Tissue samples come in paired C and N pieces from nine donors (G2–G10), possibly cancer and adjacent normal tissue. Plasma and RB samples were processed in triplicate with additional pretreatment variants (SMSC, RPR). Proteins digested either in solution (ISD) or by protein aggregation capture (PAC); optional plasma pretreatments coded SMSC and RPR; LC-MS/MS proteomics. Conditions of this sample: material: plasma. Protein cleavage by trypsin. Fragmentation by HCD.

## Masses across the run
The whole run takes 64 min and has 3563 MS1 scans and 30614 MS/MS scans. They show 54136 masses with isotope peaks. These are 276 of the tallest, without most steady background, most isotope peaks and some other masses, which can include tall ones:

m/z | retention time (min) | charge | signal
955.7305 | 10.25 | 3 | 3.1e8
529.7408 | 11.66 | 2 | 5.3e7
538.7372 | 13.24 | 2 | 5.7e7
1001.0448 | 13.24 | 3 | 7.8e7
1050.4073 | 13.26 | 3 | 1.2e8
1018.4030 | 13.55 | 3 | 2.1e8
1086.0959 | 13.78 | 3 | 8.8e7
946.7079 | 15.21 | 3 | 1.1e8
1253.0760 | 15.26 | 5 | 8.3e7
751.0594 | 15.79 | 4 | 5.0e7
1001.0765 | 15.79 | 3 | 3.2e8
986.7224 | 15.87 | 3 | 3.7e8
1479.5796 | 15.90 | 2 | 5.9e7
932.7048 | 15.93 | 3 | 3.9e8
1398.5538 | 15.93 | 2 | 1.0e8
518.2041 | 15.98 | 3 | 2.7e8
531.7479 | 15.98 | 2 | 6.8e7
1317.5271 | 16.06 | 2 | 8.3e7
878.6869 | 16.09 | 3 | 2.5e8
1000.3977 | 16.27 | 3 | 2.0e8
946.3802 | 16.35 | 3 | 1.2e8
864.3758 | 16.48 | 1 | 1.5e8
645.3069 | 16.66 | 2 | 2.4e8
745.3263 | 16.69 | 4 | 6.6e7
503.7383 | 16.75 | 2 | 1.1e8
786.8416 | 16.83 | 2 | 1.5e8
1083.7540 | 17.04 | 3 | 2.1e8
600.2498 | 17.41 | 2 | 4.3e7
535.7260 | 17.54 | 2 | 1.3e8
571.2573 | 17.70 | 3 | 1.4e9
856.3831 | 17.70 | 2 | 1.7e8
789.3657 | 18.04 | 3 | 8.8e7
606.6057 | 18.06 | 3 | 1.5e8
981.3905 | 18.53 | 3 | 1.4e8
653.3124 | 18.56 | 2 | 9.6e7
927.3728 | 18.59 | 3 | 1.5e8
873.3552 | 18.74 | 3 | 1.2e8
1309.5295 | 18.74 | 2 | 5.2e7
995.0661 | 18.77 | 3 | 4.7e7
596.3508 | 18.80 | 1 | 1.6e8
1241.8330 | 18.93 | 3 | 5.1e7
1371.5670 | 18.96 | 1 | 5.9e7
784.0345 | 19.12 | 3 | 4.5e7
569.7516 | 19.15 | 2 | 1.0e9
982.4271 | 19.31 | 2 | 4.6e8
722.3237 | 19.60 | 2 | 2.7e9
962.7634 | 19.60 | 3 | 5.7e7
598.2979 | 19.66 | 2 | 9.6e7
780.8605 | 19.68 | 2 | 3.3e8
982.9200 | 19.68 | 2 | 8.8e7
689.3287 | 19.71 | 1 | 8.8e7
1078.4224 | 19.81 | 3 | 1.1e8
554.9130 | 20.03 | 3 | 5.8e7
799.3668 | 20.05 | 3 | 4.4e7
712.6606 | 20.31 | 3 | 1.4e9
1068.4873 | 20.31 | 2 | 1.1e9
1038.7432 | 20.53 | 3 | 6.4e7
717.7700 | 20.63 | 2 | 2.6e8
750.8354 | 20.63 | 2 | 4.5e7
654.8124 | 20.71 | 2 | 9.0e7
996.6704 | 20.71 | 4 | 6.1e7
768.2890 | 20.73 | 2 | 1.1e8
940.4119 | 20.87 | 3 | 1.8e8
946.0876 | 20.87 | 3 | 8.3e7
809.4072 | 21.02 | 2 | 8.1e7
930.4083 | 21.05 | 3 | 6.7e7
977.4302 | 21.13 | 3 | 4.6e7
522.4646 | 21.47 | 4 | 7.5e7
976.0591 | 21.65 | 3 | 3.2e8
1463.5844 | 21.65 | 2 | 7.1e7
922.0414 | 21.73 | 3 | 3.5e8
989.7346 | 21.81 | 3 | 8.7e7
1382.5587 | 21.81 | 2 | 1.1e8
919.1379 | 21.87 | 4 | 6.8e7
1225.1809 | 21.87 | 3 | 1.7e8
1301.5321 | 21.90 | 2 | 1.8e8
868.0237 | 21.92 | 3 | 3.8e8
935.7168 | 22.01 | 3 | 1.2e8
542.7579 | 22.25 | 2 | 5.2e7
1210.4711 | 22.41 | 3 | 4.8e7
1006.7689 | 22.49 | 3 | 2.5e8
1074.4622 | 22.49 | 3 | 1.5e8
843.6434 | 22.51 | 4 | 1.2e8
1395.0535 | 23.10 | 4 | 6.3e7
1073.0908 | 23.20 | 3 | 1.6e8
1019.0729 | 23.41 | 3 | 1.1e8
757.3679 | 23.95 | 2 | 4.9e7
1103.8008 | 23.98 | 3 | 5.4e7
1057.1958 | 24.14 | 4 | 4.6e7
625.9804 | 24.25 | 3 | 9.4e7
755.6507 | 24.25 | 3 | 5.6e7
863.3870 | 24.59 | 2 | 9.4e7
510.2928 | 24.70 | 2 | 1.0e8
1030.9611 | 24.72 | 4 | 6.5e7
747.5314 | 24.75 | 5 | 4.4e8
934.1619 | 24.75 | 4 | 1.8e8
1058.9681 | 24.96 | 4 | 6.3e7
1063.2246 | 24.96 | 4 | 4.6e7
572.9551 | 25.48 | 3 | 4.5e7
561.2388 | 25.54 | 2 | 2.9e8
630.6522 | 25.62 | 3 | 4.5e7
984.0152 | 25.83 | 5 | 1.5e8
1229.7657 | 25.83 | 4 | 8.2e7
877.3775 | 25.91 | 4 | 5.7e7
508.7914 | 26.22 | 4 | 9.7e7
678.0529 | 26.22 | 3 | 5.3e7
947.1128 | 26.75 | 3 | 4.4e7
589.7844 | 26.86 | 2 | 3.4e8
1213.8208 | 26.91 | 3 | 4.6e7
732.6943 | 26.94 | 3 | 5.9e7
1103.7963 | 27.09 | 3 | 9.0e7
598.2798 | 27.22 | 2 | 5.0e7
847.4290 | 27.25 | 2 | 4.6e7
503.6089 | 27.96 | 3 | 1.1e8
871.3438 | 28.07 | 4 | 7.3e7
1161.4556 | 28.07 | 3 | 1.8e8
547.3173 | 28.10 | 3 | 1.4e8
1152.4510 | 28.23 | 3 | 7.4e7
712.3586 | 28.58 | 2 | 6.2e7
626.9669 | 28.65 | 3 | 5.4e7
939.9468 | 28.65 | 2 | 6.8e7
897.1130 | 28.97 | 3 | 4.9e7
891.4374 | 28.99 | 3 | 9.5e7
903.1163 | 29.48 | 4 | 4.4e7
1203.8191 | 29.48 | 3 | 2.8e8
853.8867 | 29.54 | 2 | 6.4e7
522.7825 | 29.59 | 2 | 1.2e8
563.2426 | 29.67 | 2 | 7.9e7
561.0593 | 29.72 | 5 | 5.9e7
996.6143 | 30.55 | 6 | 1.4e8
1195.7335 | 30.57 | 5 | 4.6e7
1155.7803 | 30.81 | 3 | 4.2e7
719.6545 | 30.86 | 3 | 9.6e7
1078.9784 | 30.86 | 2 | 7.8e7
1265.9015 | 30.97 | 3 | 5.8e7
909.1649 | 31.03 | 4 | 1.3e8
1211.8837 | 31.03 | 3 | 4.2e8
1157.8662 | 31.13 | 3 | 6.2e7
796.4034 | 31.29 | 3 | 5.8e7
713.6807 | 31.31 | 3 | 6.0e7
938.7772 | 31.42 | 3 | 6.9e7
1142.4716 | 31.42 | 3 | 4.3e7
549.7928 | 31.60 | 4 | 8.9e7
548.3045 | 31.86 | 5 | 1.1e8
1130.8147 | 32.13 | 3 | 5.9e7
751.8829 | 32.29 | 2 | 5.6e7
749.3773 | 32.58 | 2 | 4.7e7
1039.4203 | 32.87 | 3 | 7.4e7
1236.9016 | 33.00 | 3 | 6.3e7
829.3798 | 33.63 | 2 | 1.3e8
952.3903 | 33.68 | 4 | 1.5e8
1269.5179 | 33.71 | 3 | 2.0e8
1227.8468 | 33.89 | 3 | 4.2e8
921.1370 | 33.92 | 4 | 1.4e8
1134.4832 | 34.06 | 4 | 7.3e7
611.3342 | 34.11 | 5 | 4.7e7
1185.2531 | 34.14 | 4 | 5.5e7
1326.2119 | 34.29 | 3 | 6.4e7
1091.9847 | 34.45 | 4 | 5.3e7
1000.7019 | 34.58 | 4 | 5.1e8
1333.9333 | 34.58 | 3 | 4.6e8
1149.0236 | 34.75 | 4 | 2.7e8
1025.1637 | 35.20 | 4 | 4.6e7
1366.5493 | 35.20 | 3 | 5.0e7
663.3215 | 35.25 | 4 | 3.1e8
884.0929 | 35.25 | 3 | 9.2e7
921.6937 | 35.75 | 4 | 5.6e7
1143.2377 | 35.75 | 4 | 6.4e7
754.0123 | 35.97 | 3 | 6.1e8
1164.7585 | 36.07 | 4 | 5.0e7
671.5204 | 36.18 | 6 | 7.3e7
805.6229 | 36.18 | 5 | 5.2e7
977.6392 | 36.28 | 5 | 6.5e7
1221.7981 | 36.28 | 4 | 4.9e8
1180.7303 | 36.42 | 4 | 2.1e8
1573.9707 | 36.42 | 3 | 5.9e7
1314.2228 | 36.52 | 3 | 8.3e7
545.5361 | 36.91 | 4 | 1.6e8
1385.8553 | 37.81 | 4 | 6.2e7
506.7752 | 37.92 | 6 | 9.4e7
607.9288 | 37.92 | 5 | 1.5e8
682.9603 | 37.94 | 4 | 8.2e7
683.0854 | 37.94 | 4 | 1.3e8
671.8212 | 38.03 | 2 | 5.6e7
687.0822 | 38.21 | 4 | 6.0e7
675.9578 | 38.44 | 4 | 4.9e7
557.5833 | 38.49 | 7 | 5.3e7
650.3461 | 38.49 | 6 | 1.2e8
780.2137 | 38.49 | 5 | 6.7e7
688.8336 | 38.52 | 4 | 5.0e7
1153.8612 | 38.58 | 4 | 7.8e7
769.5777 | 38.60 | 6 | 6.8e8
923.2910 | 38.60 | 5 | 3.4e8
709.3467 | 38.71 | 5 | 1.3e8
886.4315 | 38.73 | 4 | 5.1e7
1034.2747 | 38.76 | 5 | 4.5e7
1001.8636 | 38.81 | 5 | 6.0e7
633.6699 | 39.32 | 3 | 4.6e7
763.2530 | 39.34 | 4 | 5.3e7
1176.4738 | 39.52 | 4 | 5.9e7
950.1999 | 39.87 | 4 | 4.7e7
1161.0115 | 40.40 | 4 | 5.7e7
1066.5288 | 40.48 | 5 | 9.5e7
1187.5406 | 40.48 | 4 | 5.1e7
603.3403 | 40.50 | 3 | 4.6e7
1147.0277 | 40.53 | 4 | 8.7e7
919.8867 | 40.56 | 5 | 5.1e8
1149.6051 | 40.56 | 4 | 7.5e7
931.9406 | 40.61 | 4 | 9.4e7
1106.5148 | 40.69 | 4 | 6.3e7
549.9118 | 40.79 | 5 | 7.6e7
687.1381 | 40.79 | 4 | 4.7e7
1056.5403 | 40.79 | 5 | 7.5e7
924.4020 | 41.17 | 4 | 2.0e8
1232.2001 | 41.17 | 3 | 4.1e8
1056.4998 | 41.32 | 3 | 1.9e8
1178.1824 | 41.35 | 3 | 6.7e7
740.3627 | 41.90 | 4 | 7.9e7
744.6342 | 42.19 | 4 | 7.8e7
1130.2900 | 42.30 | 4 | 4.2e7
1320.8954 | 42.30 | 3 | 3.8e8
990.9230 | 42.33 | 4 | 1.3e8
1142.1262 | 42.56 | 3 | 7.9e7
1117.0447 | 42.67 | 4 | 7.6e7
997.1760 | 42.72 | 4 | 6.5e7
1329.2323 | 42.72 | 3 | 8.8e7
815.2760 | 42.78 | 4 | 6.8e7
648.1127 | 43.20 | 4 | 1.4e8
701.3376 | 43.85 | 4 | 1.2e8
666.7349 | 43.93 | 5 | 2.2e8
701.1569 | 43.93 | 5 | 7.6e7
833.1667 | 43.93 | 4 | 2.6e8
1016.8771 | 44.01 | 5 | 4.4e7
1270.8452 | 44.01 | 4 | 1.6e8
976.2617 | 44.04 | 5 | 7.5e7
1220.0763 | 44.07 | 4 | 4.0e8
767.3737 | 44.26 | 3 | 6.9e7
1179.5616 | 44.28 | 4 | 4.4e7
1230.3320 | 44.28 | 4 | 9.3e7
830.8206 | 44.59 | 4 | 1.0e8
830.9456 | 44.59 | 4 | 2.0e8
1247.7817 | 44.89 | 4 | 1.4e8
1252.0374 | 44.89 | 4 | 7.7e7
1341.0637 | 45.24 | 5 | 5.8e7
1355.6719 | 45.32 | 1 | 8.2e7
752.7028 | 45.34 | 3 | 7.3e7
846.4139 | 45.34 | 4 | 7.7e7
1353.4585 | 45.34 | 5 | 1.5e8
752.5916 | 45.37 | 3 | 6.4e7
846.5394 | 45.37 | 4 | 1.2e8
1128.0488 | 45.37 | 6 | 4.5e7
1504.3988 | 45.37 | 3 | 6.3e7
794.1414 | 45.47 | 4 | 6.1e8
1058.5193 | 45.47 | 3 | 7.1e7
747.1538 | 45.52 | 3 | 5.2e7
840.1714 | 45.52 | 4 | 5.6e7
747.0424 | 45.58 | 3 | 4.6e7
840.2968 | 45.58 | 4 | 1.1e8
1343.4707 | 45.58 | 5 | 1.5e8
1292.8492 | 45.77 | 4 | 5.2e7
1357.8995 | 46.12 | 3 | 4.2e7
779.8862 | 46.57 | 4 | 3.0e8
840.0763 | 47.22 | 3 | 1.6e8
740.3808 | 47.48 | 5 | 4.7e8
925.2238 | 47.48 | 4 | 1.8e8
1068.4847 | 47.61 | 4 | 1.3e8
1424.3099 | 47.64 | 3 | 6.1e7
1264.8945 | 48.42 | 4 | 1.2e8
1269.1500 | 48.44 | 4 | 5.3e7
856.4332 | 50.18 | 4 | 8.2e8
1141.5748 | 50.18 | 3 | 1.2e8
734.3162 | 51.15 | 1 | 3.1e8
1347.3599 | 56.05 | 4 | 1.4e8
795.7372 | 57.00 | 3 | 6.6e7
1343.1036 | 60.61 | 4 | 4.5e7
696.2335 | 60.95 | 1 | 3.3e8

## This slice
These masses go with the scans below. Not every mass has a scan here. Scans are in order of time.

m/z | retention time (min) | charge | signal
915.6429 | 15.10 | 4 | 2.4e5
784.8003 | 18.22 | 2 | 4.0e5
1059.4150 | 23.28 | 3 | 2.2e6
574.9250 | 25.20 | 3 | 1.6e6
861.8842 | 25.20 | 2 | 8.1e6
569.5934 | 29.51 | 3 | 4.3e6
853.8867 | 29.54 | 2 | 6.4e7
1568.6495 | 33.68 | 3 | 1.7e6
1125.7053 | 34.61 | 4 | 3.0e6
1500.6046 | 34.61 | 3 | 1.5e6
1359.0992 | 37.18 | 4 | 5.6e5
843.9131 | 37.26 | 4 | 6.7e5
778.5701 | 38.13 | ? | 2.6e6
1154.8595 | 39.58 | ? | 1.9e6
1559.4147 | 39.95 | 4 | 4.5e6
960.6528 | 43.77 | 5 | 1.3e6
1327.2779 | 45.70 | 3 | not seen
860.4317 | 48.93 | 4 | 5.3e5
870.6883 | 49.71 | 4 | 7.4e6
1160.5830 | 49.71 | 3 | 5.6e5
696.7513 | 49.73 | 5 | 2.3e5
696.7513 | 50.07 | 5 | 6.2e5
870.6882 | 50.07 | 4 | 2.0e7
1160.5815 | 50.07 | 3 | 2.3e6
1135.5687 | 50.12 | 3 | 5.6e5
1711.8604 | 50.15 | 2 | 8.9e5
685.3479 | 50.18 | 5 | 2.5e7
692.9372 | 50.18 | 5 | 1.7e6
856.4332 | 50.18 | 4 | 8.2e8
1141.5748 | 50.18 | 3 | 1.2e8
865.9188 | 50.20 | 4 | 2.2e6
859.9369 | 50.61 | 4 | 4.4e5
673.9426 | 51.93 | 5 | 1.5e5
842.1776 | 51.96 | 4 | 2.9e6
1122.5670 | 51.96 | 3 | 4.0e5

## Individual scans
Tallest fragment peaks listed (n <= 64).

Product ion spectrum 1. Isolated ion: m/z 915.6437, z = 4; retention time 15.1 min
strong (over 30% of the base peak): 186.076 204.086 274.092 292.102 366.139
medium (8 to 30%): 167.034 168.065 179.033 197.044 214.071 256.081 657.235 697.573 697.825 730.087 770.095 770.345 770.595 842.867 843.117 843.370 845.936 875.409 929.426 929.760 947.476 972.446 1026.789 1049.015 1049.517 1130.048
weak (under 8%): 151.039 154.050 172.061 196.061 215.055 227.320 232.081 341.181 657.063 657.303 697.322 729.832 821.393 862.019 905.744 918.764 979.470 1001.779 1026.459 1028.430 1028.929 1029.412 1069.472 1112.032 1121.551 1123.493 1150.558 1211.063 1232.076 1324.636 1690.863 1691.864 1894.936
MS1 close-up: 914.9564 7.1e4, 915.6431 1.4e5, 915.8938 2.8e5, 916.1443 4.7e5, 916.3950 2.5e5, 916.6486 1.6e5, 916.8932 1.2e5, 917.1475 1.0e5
Best match: unknown

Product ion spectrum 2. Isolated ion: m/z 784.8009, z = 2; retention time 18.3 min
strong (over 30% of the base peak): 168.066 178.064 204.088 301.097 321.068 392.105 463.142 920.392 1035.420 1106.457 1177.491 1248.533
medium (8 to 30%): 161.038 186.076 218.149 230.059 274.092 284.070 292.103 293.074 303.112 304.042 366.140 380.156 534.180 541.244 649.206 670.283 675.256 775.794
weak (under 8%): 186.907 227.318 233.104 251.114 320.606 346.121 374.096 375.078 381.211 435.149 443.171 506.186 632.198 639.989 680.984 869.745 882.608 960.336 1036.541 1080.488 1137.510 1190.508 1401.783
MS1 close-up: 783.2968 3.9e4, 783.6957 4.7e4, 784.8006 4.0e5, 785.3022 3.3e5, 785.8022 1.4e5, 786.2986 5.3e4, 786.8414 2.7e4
Best match: C[+57.0215]C[+57.0215]AAADP[+15.9949]HEC[+57.0215]YAK [0.65] / C[+57.0215]C[+57.0215]AAADPH[+15.9949]EC[+57.0215]YAK [0.10]
The site of the modification is ambiguous.
Peak identities (first sequence): 218.149 y2, 381.211 y3, 541.244 y4, 670.283 y5, 920.392 y7, 1035.420 y8, 1106.457 y9, 1177.491 y10, 1248.533 y11, 321.068 b2, 392.105 b3, 463.142 b4, 534.180 b5, 649.206 b6, 374.096 b3-18, 293.074 a2, 435.149 a4, 506.186 a5, 775.794 parent-18(2+), 251.114 internal P[+15.9949]H, 303.112 internal C[+57.0215]AA, 366.140 internal DP[+15.9949]H, 380.156 internal P[+15.9949]HE

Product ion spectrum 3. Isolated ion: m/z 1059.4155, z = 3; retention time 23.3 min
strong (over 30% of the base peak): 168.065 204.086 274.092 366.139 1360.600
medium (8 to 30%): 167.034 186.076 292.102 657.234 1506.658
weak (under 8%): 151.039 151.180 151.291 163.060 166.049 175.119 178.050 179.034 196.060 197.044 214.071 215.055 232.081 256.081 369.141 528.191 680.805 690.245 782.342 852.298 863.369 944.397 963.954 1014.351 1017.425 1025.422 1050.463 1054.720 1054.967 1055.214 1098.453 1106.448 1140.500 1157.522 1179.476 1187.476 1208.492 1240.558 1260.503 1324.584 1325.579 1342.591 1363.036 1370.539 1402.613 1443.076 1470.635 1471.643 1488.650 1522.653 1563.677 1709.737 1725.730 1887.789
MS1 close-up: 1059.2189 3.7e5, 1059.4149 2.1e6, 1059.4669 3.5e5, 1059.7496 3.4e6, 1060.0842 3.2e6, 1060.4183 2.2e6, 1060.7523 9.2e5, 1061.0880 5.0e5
Best match: unidentified

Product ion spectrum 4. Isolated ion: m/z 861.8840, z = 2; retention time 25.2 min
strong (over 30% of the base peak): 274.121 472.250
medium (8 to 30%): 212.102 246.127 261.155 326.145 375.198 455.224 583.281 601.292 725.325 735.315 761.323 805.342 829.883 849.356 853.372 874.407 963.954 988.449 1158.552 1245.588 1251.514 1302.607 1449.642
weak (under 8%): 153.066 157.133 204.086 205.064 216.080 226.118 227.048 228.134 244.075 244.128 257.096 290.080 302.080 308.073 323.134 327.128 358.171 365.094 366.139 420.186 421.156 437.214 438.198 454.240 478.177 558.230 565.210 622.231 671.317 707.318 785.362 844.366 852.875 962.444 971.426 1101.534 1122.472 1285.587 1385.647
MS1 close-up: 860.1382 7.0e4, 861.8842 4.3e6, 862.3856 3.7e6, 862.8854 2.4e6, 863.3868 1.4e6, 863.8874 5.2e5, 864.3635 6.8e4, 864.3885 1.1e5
Best match: LC[+57.0215]M[+15.9949]GSGLNLC[+57.0215]EPNNK [0.99]
Peak identities: 261.155 y2, 375.198 y3, 472.250 y4, 601.292 y5, 761.323 y6, 874.407 y7, 988.449 y8, 1101.534 y9, 1158.552 y10, 1245.588 y11, 1302.607 y12, 1449.642 y13, 725.325 y13(2+), 805.342 y14(2+), 274.121 b2, 421.156 b3, 478.177 b4, 565.210 b5, 622.231 b6, 735.315 b7, 849.356 b8, 962.444 b9, 1122.472 b10, 1251.514 b11, 244.128 y2-17, 358.171 y3-17, 454.240 y4-18, 455.224 y4-17, 583.281 y5-18, 971.426 y8-17, 1285.587 y12-17, 1385.647 y13-64, 558.230 b6-64, 671.317 b7-64, 785.362 b8-64, 246.127 a2, 707.318 a7, 829.883 parent-64(2+), 852.875 parent-18(2+), 853.372 parent-17(2+), 205.064 internal M[+15.9949]G, 212.102 internal PN, 228.134 internal LN, 290.080 internal C[+57.0215]E, 308.073 internal C[+57.0215]M[+15.9949], 326.145 internal PNN, 365.094 internal C[+57.0215]M[+15.9949]G

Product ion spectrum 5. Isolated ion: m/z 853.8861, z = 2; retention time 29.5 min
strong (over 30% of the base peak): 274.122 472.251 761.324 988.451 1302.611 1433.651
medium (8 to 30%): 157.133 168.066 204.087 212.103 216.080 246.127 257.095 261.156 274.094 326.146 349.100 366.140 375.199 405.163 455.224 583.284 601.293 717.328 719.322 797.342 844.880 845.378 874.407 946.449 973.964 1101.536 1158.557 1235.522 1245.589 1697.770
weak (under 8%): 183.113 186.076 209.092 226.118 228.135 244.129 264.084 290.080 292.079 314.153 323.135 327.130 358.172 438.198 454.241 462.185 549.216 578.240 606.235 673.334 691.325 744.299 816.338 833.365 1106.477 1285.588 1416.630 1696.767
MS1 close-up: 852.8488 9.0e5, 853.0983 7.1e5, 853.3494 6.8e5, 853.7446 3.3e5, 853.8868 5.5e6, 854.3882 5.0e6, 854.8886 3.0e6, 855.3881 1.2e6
Against scan 4, the neutral mass is about 16.00 Da lighter. The peaks in common include that scan's y5, y6, y7, y8, y9, y10, y11 and y12. Moved by the same mass: that scan's b3 to 405.163, b4 to 462.185, b5 to 549.216, b6 to 606.235, b7 to 719.322.
Best match: LC[+57.0215]MGSGLNLC[+57.0215]EPNNK [0.99]
Peak identities: 261.156 y2, 375.199 y3, 472.251 y4, 601.293 y5, 761.324 y6, 874.407 y7, 988.451 y8, 1101.536 y9, 1158.557 y10, 1245.589 y11, 1302.611 y12, 1433.651 y13, 717.328 y13(2+), 797.342 y14(2+), 274.122 b2, 405.163 b3, 462.185 b4, 549.216 b5, 606.235 b6, 719.322 b7, 833.365 b8, 946.449 b9, 1106.477 b10, 1235.522 b11, 244.129 y2-17, 358.172 y3-17, 454.241 y4-18, 455.224 y4-17, 583.284 y5-18, 744.299 y6-17, 1285.588 y12-17, 1416.630 y13-17, 816.338 b8-17, 246.127 a2, 578.240 a6, 691.325 a7, 844.880 parent-18(2+), 845.378 parent-17(2+), 212.103 internal PN, 228.135 internal LN, 264.084 internal C[+57.0215]M-28, 290.080 internal C[+57.0215]E, 292.079 internal C[+57.0215]M, 326.146 internal PNN, 349.100 internal C[+57.0215]MG

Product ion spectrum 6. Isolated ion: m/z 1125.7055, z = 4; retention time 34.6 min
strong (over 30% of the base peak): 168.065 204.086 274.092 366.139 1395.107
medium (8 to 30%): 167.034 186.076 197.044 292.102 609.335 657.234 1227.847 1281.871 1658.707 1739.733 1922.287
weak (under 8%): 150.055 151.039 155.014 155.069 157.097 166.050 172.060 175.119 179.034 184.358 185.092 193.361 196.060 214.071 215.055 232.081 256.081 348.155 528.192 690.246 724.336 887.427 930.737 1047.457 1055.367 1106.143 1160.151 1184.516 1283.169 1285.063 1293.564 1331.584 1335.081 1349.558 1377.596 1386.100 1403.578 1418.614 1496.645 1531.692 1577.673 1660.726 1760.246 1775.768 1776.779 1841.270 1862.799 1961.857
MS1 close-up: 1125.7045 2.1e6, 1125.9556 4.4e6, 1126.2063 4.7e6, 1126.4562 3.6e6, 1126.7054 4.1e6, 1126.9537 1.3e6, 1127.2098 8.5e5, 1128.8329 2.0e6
Best match: SPYYN[+1913.6770]VSDEISFHC[+57.0215]YDGYTLR [0.90]
Peak identities: 175.119 y1, 609.335 y5, 887.427 y7, 1047.457 y8, 1184.516 y9, 1331.584 y10, 1418.614 y11, 1531.692 y12, 1775.768 y14, 1961.857 y16, 185.092 b2, 348.155 b3, 724.336 b6, 157.097 a2, 168.065 ox HexNAc-2H2O, 186.076 ox HexNAc-H2O, 204.086 ox HexNAc, 274.092 ox NeuAc-H2O, 292.102 ox NeuAc, 366.139 ox HexHexNAc, 528.192 ox Hex2HexNAc, 657.234 ox HexHexNAcNeuAc, 1106.143 Y4(3+), 1160.151 Y5(3+), 1293.564 Y0(2+), 1395.107 Y1(2+), 1496.645 Y2(2+), 1577.673 Y3(2+), 1658.707 Y4(2+), 1739.733 Y5(2+), 1776.779 y14 isotope

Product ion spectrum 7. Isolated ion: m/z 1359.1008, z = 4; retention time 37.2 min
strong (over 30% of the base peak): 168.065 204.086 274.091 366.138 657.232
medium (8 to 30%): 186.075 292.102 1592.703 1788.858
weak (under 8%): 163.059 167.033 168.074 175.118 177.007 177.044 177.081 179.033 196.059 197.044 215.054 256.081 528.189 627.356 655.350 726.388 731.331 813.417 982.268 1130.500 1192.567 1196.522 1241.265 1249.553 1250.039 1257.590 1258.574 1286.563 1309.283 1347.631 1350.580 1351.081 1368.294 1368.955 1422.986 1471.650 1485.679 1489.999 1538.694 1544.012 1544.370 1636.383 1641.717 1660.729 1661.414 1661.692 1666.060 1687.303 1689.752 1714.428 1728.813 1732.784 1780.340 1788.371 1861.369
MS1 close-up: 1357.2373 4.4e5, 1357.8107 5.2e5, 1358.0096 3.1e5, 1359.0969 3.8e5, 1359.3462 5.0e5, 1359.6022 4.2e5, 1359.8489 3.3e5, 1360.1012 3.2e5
Best match: no confident match

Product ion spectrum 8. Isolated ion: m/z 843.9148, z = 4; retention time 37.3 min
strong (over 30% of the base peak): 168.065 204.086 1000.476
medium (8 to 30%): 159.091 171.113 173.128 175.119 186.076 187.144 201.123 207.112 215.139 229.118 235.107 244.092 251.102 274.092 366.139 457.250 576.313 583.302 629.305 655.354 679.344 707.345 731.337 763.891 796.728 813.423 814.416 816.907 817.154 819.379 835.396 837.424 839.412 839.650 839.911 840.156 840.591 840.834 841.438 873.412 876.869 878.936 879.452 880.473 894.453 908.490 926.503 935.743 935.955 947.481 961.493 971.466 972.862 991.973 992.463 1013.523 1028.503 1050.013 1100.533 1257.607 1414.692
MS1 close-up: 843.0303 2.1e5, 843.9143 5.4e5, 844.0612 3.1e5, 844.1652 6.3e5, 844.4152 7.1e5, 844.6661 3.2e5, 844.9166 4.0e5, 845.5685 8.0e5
Best match: FSLLGHASISC[+57.0215]TVENETIGVWRPSPPTC[+57.0215]EK [0.99]
Peak identities: 731.337 y6, 1257.607 y10, 629.305 y10(2+), 707.345 y12(2+), 763.891 y13(2+), 814.416 y14(2+), 878.936 y15(2+), 935.955 y16(2+), 1000.476 y17(2+), 1050.013 y18(2+), 1100.533 y19(2+), 971.466 y26(3+), 235.107 b2, 655.354 b6, 813.423 b8, 926.503 b9, 873.412 b16(2+), 991.973 y17-17(2+), 908.490 b9-18, 207.112 a2, 839.412 parent-18(4+), 839.650 parent-17(4+), 159.091 Imm-W

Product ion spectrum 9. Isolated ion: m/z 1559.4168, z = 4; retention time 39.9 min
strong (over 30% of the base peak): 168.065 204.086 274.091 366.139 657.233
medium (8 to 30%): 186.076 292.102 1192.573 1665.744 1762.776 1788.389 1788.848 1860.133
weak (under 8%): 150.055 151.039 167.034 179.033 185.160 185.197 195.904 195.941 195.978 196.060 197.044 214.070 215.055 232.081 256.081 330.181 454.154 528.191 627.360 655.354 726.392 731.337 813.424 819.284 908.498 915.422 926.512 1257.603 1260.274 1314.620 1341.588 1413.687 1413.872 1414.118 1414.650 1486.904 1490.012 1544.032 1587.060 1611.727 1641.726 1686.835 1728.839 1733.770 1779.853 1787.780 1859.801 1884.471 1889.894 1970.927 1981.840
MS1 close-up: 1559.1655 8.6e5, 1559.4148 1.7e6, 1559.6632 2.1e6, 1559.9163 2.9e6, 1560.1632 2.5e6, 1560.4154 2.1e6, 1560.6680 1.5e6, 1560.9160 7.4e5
Best match: FSLLGHASISC[+57.0215]TVEN[+2861.0001]ETIGVWRPSPPTC[+57.0215]EK with an M+1 precursor [0.90]
Peak identities: 731.337 y6, 915.422 y8, 1257.603 y10, 1413.687 y12, 655.354 b6, 726.392 b7, 813.424 b8, 926.512 b9, 330.181 b3-18, 908.498 b9-18, 627.360 a6, 168.065 ox HexNAc-2H2O, 186.076 ox HexNAc-H2O, 204.086 ox HexNAc, 274.091 ox NeuAc-H2O, 292.102 ox NeuAc, 366.139 ox HexHexNAc, 528.191 ox Hex2HexNAc, 657.233 ox HexHexNAcNeuAc, 1192.573 Y1(3+), 1260.274 Y2(3+), 1889.894 Y2(2+), 1970.927 Y3(2+)

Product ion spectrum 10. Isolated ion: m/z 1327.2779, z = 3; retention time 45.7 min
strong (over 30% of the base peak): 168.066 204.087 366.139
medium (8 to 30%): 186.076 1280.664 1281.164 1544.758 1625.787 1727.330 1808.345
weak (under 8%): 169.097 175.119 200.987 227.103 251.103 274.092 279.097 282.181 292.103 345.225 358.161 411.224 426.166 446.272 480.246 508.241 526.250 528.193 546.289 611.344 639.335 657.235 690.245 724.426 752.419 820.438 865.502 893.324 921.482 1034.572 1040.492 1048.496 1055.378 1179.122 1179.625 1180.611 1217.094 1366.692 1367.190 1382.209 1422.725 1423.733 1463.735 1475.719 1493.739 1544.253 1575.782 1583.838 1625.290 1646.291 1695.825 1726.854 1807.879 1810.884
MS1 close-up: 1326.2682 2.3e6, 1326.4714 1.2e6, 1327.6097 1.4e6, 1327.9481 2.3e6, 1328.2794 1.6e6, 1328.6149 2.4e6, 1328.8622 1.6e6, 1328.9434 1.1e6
Best match: unidentified

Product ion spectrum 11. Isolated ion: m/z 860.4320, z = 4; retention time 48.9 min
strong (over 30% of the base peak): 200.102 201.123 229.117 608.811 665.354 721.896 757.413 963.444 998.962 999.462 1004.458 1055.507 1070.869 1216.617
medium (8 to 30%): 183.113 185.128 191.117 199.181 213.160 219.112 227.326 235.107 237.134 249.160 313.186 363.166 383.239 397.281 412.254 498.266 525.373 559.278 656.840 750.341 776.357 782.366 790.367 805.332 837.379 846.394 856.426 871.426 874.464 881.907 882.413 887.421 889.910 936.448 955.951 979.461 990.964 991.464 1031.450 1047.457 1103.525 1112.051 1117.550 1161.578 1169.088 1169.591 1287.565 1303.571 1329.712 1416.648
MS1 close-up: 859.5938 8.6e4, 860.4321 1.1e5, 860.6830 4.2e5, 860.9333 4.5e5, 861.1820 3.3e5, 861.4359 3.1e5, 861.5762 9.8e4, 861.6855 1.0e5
Best match: DLGEENFKALVLIAFAQYLQQC[+57.0215]P[+15.9949]FEDHVK [0.65]
Peak identities: 383.239 y3, 498.266 y4, 887.421 y7, 1047.457 y8, 1303.571 y10, 1416.648 y11, 790.367 y12(2+), 889.910 y14(2+), 963.444 y15(2+), 998.962 y16(2+), 1055.507 y17(2+), 1112.051 y18(2+), 1161.578 y19(2+), 1070.869 y27(3+), 229.117 b2, 805.332 b7, 1004.458 b9, 1117.550 b10, 559.278 b10(2+), 1216.617 b11, 608.811 b11(2+), 1329.712 b12, 665.354 b12(2+), 721.896 b13(2+), 757.413 b14(2+), 1103.525 y18-17(2+), 656.840 b12-17(2+), 201.123 a2, 185.128 internal AL, 191.117 internal AF-28, 200.102 internal AQ, 213.160 internal LV, 219.112 internal AF, 237.134 internal HV, 363.166 internal AQY, 397.281 internal ALVL, 999.462 y16(2+) isotope

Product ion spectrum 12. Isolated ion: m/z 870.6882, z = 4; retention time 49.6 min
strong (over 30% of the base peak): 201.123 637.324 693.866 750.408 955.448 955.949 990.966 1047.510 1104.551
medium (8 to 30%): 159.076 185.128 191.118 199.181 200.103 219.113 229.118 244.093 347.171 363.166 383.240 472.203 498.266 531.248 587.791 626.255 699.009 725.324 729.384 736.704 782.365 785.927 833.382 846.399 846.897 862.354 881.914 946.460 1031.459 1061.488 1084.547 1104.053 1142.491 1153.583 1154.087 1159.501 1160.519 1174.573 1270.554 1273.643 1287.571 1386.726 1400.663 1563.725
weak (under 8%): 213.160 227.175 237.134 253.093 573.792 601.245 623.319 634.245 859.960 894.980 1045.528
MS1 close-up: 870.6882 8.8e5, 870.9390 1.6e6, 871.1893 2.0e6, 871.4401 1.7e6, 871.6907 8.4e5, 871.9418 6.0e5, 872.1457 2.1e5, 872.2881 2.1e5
Best match: DLGE[+57.0215]ENFKALVLIAFAQYLQQC[+57.0215]PFEDHVK [0.65] / DLGEE[+57.0215]NFKALVLIAFAQYLQQC[+57.0215]PFEDHVK [0.05]
The site of the modification is ambiguous.
Peak identities (first sequence): 383.240 y3, 498.266 y4, 1031.459 y8, 1287.571 y10, 1400.663 y11, 1563.725 y12, 782.365 y12(2+), 846.399 y13(2+), 881.914 y14(2+), 955.448 y15(2+), 990.966 y16(2+), 1047.510 y17(2+), 1104.053 y18(2+), 1153.583 y19(2+), 1084.547 y27(3+), 229.118 b2, 472.203 b4, 601.245 b5, 862.354 b7, 1061.488 b9, 531.248 b9(2+), 1174.573 b10, 587.791 b10(2+), 1273.643 b11, 637.324 b11(2+), 1386.726 b12, 693.866 b12(2+), 750.408 b13(2+), 785.927 b14(2+), 894.980 b16(2+), 1142.491 y9-17, 1270.554 y10-17, 201.123 a2, 185.128 internal AL, 191.118 internal AF-28, 199.181 internal LI-28, 200.103 internal AQ, 213.160 internal LV, 219.113 internal AF, 227.175 internal LI, 237.134 internal HV, 244.093 internal GE[+57.0215], 253.093 internal DH, 347.171 internal FAQ, 363.166 internal AQY, 626.255 internal PFEDH, 725.324 internal PFEDHV, 846.897 y13(2+) isotope, 955.949 y15(2+) isotope, 1104.551 y18(2+) isotope, 1154.087 y19(2+) isotope

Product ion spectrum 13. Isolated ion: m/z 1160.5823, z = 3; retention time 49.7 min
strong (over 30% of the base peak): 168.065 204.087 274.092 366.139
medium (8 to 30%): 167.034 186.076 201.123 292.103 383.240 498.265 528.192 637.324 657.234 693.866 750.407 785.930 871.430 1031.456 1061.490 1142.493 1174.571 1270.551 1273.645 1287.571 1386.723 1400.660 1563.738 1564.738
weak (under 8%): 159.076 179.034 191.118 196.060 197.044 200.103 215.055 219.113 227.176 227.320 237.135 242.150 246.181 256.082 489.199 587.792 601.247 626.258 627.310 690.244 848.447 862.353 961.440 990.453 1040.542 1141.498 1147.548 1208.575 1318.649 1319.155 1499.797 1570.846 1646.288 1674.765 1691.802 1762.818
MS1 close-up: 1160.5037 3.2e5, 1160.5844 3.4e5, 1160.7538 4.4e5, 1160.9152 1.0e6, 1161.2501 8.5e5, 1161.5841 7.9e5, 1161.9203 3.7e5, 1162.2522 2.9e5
Best match: DLGEE[+57.0215]NFKALVLIAFAQYLQQC[+57.0215]PFEDHVK [0.30] / DLGE[+57.0215]ENFKALVLIAFAQYLQQC[+57.0215]PFEDHVK [0.30] / D[+57.0215]LGEENFKALVLIAFAQYLQQC[+57.0215]PFEDHVK [0.10]
The site of the modification is ambiguous.
Peak identities (first sequence): 246.181 y2, 383.240 y3, 498.265 y4, 627.310 y5, 871.430 y7, 1031.456 y8, 1287.571 y10, 1400.660 y11, 1563.738 y12, 1691.802 y13, 1762.818 y14, 601.247 b5, 862.353 b7, 990.453 b8, 1061.490 b9, 1174.571 b10, 587.792 b10(2+), 1273.645 b11, 637.324 b11(2+), 1386.723 b12, 693.866 b12(2+), 1499.797 b13, 750.407 b13(2+), 1570.846 b14, 785.930 b14(2+), 1040.542 b18(2+), 1141.498 y9-18, 1142.493 y9-17, 1270.551 y10-17, 1674.765 y13-17, 201.123 a2, 489.199 internal PFED, 626.258 internal PFEDH, 1564.738 y12 isotope

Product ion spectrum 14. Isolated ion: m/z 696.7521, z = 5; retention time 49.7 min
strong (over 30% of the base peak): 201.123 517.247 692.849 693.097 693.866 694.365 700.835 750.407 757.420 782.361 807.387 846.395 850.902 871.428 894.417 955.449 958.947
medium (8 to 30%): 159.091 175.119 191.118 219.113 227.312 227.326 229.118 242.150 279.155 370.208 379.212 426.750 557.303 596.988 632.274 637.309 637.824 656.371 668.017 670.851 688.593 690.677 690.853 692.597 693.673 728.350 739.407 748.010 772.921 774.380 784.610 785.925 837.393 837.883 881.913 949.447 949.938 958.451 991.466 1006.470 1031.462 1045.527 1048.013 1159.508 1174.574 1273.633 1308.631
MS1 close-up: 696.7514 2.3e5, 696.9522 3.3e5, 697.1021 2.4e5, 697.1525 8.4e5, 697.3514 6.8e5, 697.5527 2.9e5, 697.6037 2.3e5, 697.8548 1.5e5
Best match: DLGEENFK[+57.0215]ALVLIAFAQYLQQC[+57.0215]PFEDHVK [0.35] / DLGEE[+57.0215]NFKALVLIAFAQYLQQC[+57.0215]PFEDHVK [0.20] / DLGE[+57.0215]ENFKALVLIAFAQYLQQC[+57.0215]PFEDHVK [0.20]
The site of the modification is ambiguous.
Peak identities (first sequence): 774.380 y6, 871.428 y7, 1031.462 y8, 1159.508 y9, 700.835 y11(2+), 782.361 y12(2+), 846.395 y13(2+), 881.913 y14(2+), 955.449 y15(2+), 637.309 y15(3+), 229.118 b2, 1174.574 b10, 1273.633 b11, 693.866 b12(2+), 750.407 b13(2+), 785.925 b14(2+), 837.393 y13-18(2+), 837.883 y13-17(2+), 201.123 a2, 370.208 internal LQQ, 694.365 b12(2+) isotope

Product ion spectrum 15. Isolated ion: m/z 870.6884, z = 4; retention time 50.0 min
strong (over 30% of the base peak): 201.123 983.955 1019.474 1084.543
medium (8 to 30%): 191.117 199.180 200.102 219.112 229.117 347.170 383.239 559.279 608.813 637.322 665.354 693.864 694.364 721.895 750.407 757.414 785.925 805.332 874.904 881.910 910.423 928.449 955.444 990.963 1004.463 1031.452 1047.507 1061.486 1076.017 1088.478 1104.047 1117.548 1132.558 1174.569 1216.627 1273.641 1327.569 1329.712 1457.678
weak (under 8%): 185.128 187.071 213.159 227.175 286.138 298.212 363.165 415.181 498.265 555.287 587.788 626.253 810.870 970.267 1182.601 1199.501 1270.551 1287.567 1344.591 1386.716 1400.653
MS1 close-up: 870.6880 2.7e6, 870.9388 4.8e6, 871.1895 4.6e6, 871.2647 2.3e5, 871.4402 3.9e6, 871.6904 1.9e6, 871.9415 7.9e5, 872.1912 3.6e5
Best match: DLGEENFKALVLIAFAQYLQQC[+57.0215]PFE[+57.0215]DHVK [0.45] / DLGEENFKALVLIAFAQYLQQC[+57.0215]PFED[+57.0215]HVK [0.15] / DLGEENFKALVLIAFAQYLQQC[+57.0215]PFEDH[+57.0215]VK [0.10]
The site of the modification is ambiguous.
Peak identities (first sequence): 383.239 y3, 498.265 y4, 928.449 y7, 1088.478 y8, 1344.591 y10, 1457.678 y11, 810.870 y12(2+), 874.904 y13(2+), 910.423 y14(2+), 983.955 y15(2+), 1019.474 y16(2+), 1076.017 y17(2+), 1132.558 y18(2+), 1084.543 y27(3+), 229.117 b2, 286.138 b3, 415.181 b4, 805.332 b7, 1004.463 b9, 1117.548 b10, 559.279 b10(2+), 1216.627 b11, 608.813 b11(2+), 1329.712 b12, 665.354 b12(2+), 721.895 b13(2+), 757.414 b14(2+), 1199.501 y9-17, 1327.569 y10-17, 201.123 a2, 185.128 internal AL, 187.071 internal GE, 191.117 internal AF-28, 199.180 internal LI-28, 200.102 internal AQ, 213.159 internal LV, 219.112 internal AF, 227.175 internal LI, 298.212 internal LIA, 347.170 internal FAQ, 363.165 internal AQY

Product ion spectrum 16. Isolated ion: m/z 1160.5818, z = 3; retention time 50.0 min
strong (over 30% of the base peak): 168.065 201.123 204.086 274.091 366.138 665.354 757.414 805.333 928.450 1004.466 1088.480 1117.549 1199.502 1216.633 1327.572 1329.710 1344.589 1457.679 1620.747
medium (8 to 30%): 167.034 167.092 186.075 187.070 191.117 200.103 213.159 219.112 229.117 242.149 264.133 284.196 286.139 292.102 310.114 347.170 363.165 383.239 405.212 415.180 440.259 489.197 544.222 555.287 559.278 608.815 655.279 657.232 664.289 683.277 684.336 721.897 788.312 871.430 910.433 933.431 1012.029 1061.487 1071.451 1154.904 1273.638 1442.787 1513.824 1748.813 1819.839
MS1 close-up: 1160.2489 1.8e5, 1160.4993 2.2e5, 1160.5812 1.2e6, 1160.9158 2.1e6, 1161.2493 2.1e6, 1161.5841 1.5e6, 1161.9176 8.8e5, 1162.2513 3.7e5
Best match: DLGEENFKALVLIAFAQYLQQC[+57.0215]PFEDH[+57.0215]VK [0.60] / DLGEENFKALVLIAFAQYLQQC[+57.0215]PFED[+57.0215]HVK [0.10]
The site of the modification is ambiguous.
Peak identities (first sequence): 440.259 y3, 555.287 y4, 684.336 y5, 928.450 y7, 1088.480 y8, 1344.589 y10, 1457.679 y11, 1620.747 y12, 1748.813 y13, 1819.839 y14, 229.117 b2, 286.139 b3, 415.180 b4, 544.222 b5, 805.333 b7, 933.431 b8, 1004.466 b9, 1117.549 b10, 559.278 b10(2+), 608.815 b11(2+), 1329.710 b12, 665.354 b12(2+), 1442.787 b13, 721.897 b13(2+), 1513.824 b14, 757.414 b14(2+), 1012.029 b18(2+), 1071.451 y8-17, 1199.502 y9-17, 1327.572 y10-17, 664.289 y10-17(2+), 788.312 b7-17, 201.123 a2, 1154.904 parent-17(3+), 187.070 internal GE, 191.117 internal AF-28, 200.103 internal AQ, 213.159 internal LV, 219.112 internal AF, 242.149 internal LQ, 284.196 internal ALV, 310.114 internal DH[+57.0215], 347.170 internal FAQ, 363.165 internal AQY, 405.212 internal QYL, 489.197 internal PFED, 683.277 internal PFEDH[+57.0215]

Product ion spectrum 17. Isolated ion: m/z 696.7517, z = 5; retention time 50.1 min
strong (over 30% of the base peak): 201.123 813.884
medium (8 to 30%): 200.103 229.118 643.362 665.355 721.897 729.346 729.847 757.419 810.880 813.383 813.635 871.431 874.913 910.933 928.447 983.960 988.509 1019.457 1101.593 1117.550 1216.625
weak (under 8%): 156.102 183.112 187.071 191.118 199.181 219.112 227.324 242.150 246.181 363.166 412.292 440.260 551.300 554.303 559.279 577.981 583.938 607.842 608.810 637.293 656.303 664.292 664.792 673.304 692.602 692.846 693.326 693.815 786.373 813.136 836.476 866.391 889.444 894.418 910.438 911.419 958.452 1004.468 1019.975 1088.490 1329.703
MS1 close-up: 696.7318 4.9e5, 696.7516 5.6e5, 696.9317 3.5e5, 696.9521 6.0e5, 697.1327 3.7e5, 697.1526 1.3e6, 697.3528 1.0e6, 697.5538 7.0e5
Best match: DLGEENFKALVLIAFAQYLQQC[+57.0215]PFEDH[+57.0215]VK [0.70]
Peak identities: 246.181 y2, 440.260 y3, 928.447 y7, 1088.490 y8, 729.346 y11(2+), 810.880 y12(2+), 874.913 y13(2+), 983.960 y15(2+), 656.303 y15(3+), 229.118 b2, 1004.468 b9, 1117.550 b10, 559.279 b10(2+), 1216.625 b11, 608.810 b11(2+), 1329.703 b12, 665.355 b12(2+), 721.897 b13(2+), 757.419 b14(2+), 813.383 y6-18, 911.419 y7-17, 664.292 y10-17(2+), 866.391 y13-17(2+), 201.123 a2, 187.071 internal GE, 191.118 internal AF-28, 200.103 internal AQ, 219.112 internal AF, 242.150 internal LQ, 363.166 internal AQY, 412.292 internal KALV, 664.792 y10-17(2+) isotope, 729.847 y11(2+) isotope

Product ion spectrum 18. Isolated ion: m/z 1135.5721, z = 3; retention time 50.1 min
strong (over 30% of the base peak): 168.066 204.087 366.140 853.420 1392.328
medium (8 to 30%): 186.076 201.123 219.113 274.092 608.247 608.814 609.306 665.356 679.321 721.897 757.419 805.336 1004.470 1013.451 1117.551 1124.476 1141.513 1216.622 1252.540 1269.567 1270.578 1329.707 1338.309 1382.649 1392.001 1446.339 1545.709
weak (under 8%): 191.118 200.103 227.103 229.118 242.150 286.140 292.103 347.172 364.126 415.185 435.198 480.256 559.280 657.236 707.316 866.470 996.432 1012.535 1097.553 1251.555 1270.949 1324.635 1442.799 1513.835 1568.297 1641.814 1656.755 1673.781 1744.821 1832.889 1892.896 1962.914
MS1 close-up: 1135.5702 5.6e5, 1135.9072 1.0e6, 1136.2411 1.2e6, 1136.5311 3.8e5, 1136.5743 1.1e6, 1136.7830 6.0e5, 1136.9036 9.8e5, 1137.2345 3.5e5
Best match: DLGEENFKALVLIAFAQYLQQC[+57.0215]PFED[-18.0106]HVK [0.80]
Peak identities: 480.256 y4, 609.306 y5, 853.420 y7, 1013.451 y8, 1141.513 y9, 1269.567 y10, 1382.649 y11, 1545.709 y12, 1673.781 y13, 1744.821 y14, 1962.914 y16, 229.118 b2, 286.140 b3, 415.185 b4, 805.336 b7, 1004.470 b9, 1117.551 b10, 559.280 b10(2+), 1216.622 b11, 608.814 b11(2+), 1329.707 b12, 665.356 b12(2+), 1442.799 b13, 721.897 b13(2+), 1513.835 b14, 757.419 b14(2+), 866.470 b16(2+), 996.432 y8-17, 1124.476 y9-17, 1251.555 y10-18, 1252.540 y10-17, 1656.755 y13-17, 201.123 a2, 191.118 internal AF-28, 200.103 internal AQ, 219.113 internal AF, 242.150 internal LQ, 347.172 internal FAQ, 364.126 internal ED[-18.0106]H, 608.247 internal PFED[-18.0106]H, 707.316 internal PFED[-18.0106]HV, 1270.578 y10 isotope

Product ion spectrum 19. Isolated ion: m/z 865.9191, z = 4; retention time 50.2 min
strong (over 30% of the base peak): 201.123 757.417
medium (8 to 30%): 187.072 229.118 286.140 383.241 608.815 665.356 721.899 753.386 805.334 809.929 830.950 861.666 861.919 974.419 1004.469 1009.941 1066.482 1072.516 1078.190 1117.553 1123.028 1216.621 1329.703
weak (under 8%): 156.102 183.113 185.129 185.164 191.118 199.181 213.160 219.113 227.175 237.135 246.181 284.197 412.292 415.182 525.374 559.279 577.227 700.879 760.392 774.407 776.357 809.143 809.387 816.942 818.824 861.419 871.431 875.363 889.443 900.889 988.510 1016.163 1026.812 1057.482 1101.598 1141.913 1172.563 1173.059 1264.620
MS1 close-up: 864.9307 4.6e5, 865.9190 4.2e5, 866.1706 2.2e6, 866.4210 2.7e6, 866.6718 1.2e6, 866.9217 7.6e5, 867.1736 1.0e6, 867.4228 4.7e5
Best match: DLGEENFKALVLIAFAQYLQQC[+57.0215]PFEDHVK + a calcium ion in place of two protons (+37.947 Da) (site open) [0.90]
Peak identities: 246.181 y2, 383.241 y3, 900.889 y14(2+), 974.419 y15(2+), 1009.941 y16(2+), 1066.482 y17(2+), 1123.028 y18(2+), 1172.563 y19(2+), 1264.620 y21(2+), 1016.163 y25(3+), 1078.190 y27(3+), 229.118 b2, 286.140 b3, 415.182 b4, 805.334 b7, 1004.469 b9, 1117.553 b10, 559.279 b10(2+), 1216.621 b11, 608.815 b11(2+), 1329.703 b12, 665.356 b12(2+), 721.899 b13(2+), 757.417 b14(2+), 830.950 b15(2+), 1057.482 y17-18(2+), 201.123 a2, 861.419 parent-18(4+), 861.666 parent-17(4+), 185.129 internal AL, 185.164 internal LV-28, 187.072 internal GE, 191.118 internal AF-28, 199.181 internal LI-28, 213.160 internal LV, 219.113 internal AF, 227.175 internal LI, 237.135 internal HV, 284.197 internal ALV, 412.292 internal KALV, 861.919 parent-17(4+) isotope, 1173.059 y19(2+) isotope

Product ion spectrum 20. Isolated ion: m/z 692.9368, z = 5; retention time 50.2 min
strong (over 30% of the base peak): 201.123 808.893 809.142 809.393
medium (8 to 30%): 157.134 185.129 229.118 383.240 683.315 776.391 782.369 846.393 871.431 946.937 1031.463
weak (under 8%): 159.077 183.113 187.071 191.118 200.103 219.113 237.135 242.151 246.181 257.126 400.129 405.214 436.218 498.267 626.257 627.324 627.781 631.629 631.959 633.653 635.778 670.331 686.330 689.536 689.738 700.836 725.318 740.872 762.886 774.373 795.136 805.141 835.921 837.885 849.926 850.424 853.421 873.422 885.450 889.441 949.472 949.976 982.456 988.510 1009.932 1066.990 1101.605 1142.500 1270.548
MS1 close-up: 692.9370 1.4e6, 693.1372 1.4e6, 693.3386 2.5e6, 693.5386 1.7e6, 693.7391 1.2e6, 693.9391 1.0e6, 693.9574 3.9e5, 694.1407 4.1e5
Same neutral mass as scan 19, in a different charge state and at about the same time. A modification may sit on another residue here, which would move the fragments between the two sites. The peaks in common include that scan's b2, y2 and y3.
Best match: DLGEENFKALVLIAFAQYLQQC[+57.0215]PFEDHVK + a calcium ion in place of two protons (+37.947 Da) (site open) [0.90]
Peak identities: 246.181 y2, 383.240 y3, 498.267 y4, 774.373 y6, 871.431 y7, 436.218 y7(2+), 1031.463 y8, 700.836 y11(2+), 782.369 y12(2+), 846.393 y13(2+), 229.118 b2, 627.781 b11(2+), 740.872 b13(2+), 776.391 b14(2+), 849.926 b15(2+), 885.450 b16(2+), 949.472 b17(2+), 853.421 y7-18, 1142.500 y9-17, 1270.548 y10-17, 635.778 y10-17(2+), 837.885 y13-17(2+), 946.937 y15-17(2+), 982.456 y16-17(2+), 201.123 a2, 689.536 parent-17(5+), 157.134 internal AL-28, 185.129 internal AL, 191.118 internal AF-28, 200.103 internal AQ, 219.113 internal AF, 237.135 internal HV, 242.151 internal LQ, 257.126 internal QQ, 405.214 internal QYL, 626.257 internal PFEDH, 689.738 parent-17(5+) isotope, 850.424 b15(2+) isotope, 949.976 b17(2+) isotope

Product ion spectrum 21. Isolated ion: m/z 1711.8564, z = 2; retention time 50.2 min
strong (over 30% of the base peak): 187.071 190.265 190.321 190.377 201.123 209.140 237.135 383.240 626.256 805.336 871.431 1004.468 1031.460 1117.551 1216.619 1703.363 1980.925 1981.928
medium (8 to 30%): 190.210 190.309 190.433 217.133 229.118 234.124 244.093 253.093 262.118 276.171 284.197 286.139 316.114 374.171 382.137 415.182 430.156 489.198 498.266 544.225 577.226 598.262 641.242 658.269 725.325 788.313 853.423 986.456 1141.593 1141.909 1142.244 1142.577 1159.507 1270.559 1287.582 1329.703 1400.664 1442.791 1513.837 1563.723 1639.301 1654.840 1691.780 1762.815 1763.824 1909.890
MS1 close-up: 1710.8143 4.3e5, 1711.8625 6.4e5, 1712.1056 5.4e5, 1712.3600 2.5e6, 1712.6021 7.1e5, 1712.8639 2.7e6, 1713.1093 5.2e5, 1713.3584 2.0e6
Relative to scan 19, the neutral mass is about 37.95 Da lighter. The peaks in common include that scan's b3, b4, b7, b9, b10, b11, b12 and y3.
Best match: DLGEENFKALVLIAFAQYLQQC[+57.0215]PFEDHVK [0.99]
Peak identities: 383.240 y3, 498.266 y4, 871.431 y7, 1031.460 y8, 1287.582 y10, 1400.664 y11, 1563.723 y12, 1691.780 y13, 1762.815 y14, 1909.890 y15, 1980.925 y16, 229.118 b2, 286.139 b3, 415.182 b4, 544.225 b5, 658.269 b6, 805.336 b7, 1004.468 b9, 1117.551 b10, 1216.619 b11, 1329.703 b12, 1442.791 b13, 1513.837 b14, 853.423 y7-18, 1270.559 y10-17, 641.242 b6-17, 788.313 b7-17, 986.456 b9-18, 201.123 a2, 187.071 internal GE, 209.140 internal HV-28, 234.124 internal NF-28, 237.135 internal HV, 244.093 internal EN, 253.093 internal DH, 262.118 internal NF, 276.171 internal FK, 284.197 internal ALV, 316.114 internal GEE, 374.171 internal PFE, 382.137 internal EDH, 430.156 internal GEEN, 489.198 internal PFED, 626.256 internal PFEDH, 725.325 internal PFEDHV, 1763.824 y14 isotope, 1981.928 y16 isotope

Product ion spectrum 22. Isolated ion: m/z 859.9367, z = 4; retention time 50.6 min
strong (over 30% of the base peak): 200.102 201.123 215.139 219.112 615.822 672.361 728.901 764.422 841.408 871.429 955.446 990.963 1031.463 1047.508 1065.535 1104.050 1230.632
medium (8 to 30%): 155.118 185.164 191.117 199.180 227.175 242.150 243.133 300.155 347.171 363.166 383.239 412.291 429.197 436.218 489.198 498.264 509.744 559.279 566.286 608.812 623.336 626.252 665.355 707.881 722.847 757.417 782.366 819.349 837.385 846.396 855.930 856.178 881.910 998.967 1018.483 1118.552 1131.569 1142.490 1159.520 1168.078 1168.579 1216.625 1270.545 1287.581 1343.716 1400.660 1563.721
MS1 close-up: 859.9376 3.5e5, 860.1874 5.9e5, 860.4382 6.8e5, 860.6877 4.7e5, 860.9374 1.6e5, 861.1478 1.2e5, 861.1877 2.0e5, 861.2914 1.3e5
Best match: no confident match

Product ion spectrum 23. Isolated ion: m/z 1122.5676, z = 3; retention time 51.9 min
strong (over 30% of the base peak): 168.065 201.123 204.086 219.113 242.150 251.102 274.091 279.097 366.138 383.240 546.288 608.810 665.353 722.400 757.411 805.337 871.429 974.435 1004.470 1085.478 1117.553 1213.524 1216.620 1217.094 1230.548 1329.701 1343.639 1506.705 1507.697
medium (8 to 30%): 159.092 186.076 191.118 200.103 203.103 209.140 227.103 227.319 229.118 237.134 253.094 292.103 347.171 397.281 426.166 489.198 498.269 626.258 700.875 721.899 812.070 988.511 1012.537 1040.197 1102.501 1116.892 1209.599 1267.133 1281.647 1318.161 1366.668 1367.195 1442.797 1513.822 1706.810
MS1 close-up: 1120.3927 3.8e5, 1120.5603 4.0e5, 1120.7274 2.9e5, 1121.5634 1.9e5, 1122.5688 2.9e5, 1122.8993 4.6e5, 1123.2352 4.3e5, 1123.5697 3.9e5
Against scan 21, the neutral mass is about 57.02 Da lighter. The peaks in common include scan 21's b10, b11, b12, b13, b14, y3, y4 and y7. Moved by the same mass: scan 21's y8 to 974.435, y10 to 1230.548, y11 to 1343.639, y12 to 1506.705.
Best match: DLGEENFKALVLIAFAQYLQQCPFEDHVK [0.99]
Peak identities: 383.240 y3, 498.269 y4, 871.429 y7, 974.435 y8, 1102.501 y9, 1230.548 y10, 1343.639 y11, 1506.705 y12, 229.118 b2, 805.337 b7, 1004.470 b9, 1117.553 b10, 1216.620 b11, 608.810 b11(2+), 1329.701 b12, 665.353 b12(2+), 1442.797 b13, 721.899 b13(2+), 1513.822 b14, 757.411 b14(2+), 1085.478 y9-17, 1213.524 y10-17, 201.123 a2, 1116.892 parent-17(3+), 191.118 internal AF-28, 200.103 internal AQ, 209.140 internal HV-28, 219.113 internal AF, 237.134 internal HV, 242.150 internal LQ, 253.094 internal DH, 347.171 internal FAQ, 397.281 internal ALVL, 489.198 internal PFED, 626.258 internal PFEDH, 722.400 b13(2+) isotope, 1507.697 y12 isotope

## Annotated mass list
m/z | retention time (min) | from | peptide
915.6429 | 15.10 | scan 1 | unlabelled
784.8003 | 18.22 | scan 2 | C[+57.0215]C[+57.0215]AAADP[+15.9949]HEC[+57.0215]YAK (uncertain)
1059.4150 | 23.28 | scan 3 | unlabelled
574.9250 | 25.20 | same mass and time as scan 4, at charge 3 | LC[+57.0215]M[+15.9949]GSGLNLC[+57.0215]EPNNK
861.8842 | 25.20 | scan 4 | LC[+57.0215]M[+15.9949]GSGLNLC[+57.0215]EPNNK
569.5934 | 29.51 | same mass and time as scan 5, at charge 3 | LC[+57.0215]MGSGLNLC[+57.0215]EPNNK
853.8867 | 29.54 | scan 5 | LC[+57.0215]MGSGLNLC[+57.0215]EPNNK
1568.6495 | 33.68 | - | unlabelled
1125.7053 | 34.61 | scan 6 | SPYYN[+1913.6770]VSDEISFHC[+57.0215]YDGYTLR
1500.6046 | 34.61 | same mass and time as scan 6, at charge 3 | SPYYN[+1913.6770]VSDEISFHC[+57.0215]YDGYTLR
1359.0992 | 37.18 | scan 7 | unlabelled
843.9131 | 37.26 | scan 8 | FSLLGHASISC[+57.0215]TVENETIGVWRPSPPTC[+57.0215]EK
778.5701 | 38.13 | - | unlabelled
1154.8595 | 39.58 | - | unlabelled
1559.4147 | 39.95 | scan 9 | FSLLGHASISC[+57.0215]TVEN[+2861.0001]ETIGVWRPSPPTC[+57.0215]EK with an M+1 precursor
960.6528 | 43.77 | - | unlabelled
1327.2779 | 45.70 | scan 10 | unlabelled
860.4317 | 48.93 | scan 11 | DLGEENFKALVLIAFAQYLQQC[+57.0215]P[+15.9949]FEDHVK (uncertain)
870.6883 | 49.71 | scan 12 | DLGE[+57.0215]ENFKALVLIAFAQYLQQC[+57.0215]PFEDHVK (uncertain)
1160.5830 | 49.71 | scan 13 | DLGEE[+57.0215]NFKALVLIAFAQYLQQC[+57.0215]PFEDHVK (only a guess)
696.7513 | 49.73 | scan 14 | DLGEENFK[+57.0215]ALVLIAFAQYLQQC[+57.0215]PFEDHVK (only a guess)
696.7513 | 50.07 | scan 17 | DLGEENFKALVLIAFAQYLQQC[+57.0215]PFEDH[+57.0215]VK (uncertain)
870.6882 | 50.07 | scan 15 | DLGEENFKALVLIAFAQYLQQC[+57.0215]PFE[+57.0215]DHVK (only a guess)
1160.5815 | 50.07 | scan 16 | DLGEENFKALVLIAFAQYLQQC[+57.0215]PFEDH[+57.0215]VK (uncertain)
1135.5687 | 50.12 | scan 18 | DLGEENFKALVLIAFAQYLQQC[+57.0215]PFED[-18.0106]HVK (uncertain)
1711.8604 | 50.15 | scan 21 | DLGEENFKALVLIAFAQYLQQC[+57.0215]PFEDHVK
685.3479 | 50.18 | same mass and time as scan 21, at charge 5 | DLGEENFKALVLIAFAQYLQQC[+57.0215]PFEDHVK
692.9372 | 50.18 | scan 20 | DLGEENFKALVLIAFAQYLQQC[+57.0215]PFEDHVK, carrying a calcium ion in place of two protons (+37.947 Da) at an undetermined site
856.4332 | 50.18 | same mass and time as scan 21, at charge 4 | DLGEENFKALVLIAFAQYLQQC[+57.0215]PFEDHVK
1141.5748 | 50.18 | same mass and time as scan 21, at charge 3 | DLGEENFKALVLIAFAQYLQQC[+57.0215]PFEDHVK
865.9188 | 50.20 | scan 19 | DLGEENFKALVLIAFAQYLQQC[+57.0215]PFEDHVK plus a calcium ion in place of two protons (+37.947 Da), site not determined
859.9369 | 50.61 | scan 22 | unlabelled
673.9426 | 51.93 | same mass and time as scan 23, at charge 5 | DLGEENFKALVLIAFAQYLQQCPFEDHVK
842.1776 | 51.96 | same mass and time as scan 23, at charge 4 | DLGEENFKALVLIAFAQYLQQCPFEDHVK
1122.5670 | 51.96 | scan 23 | DLGEENFKALVLIAFAQYLQQCPFEDHVK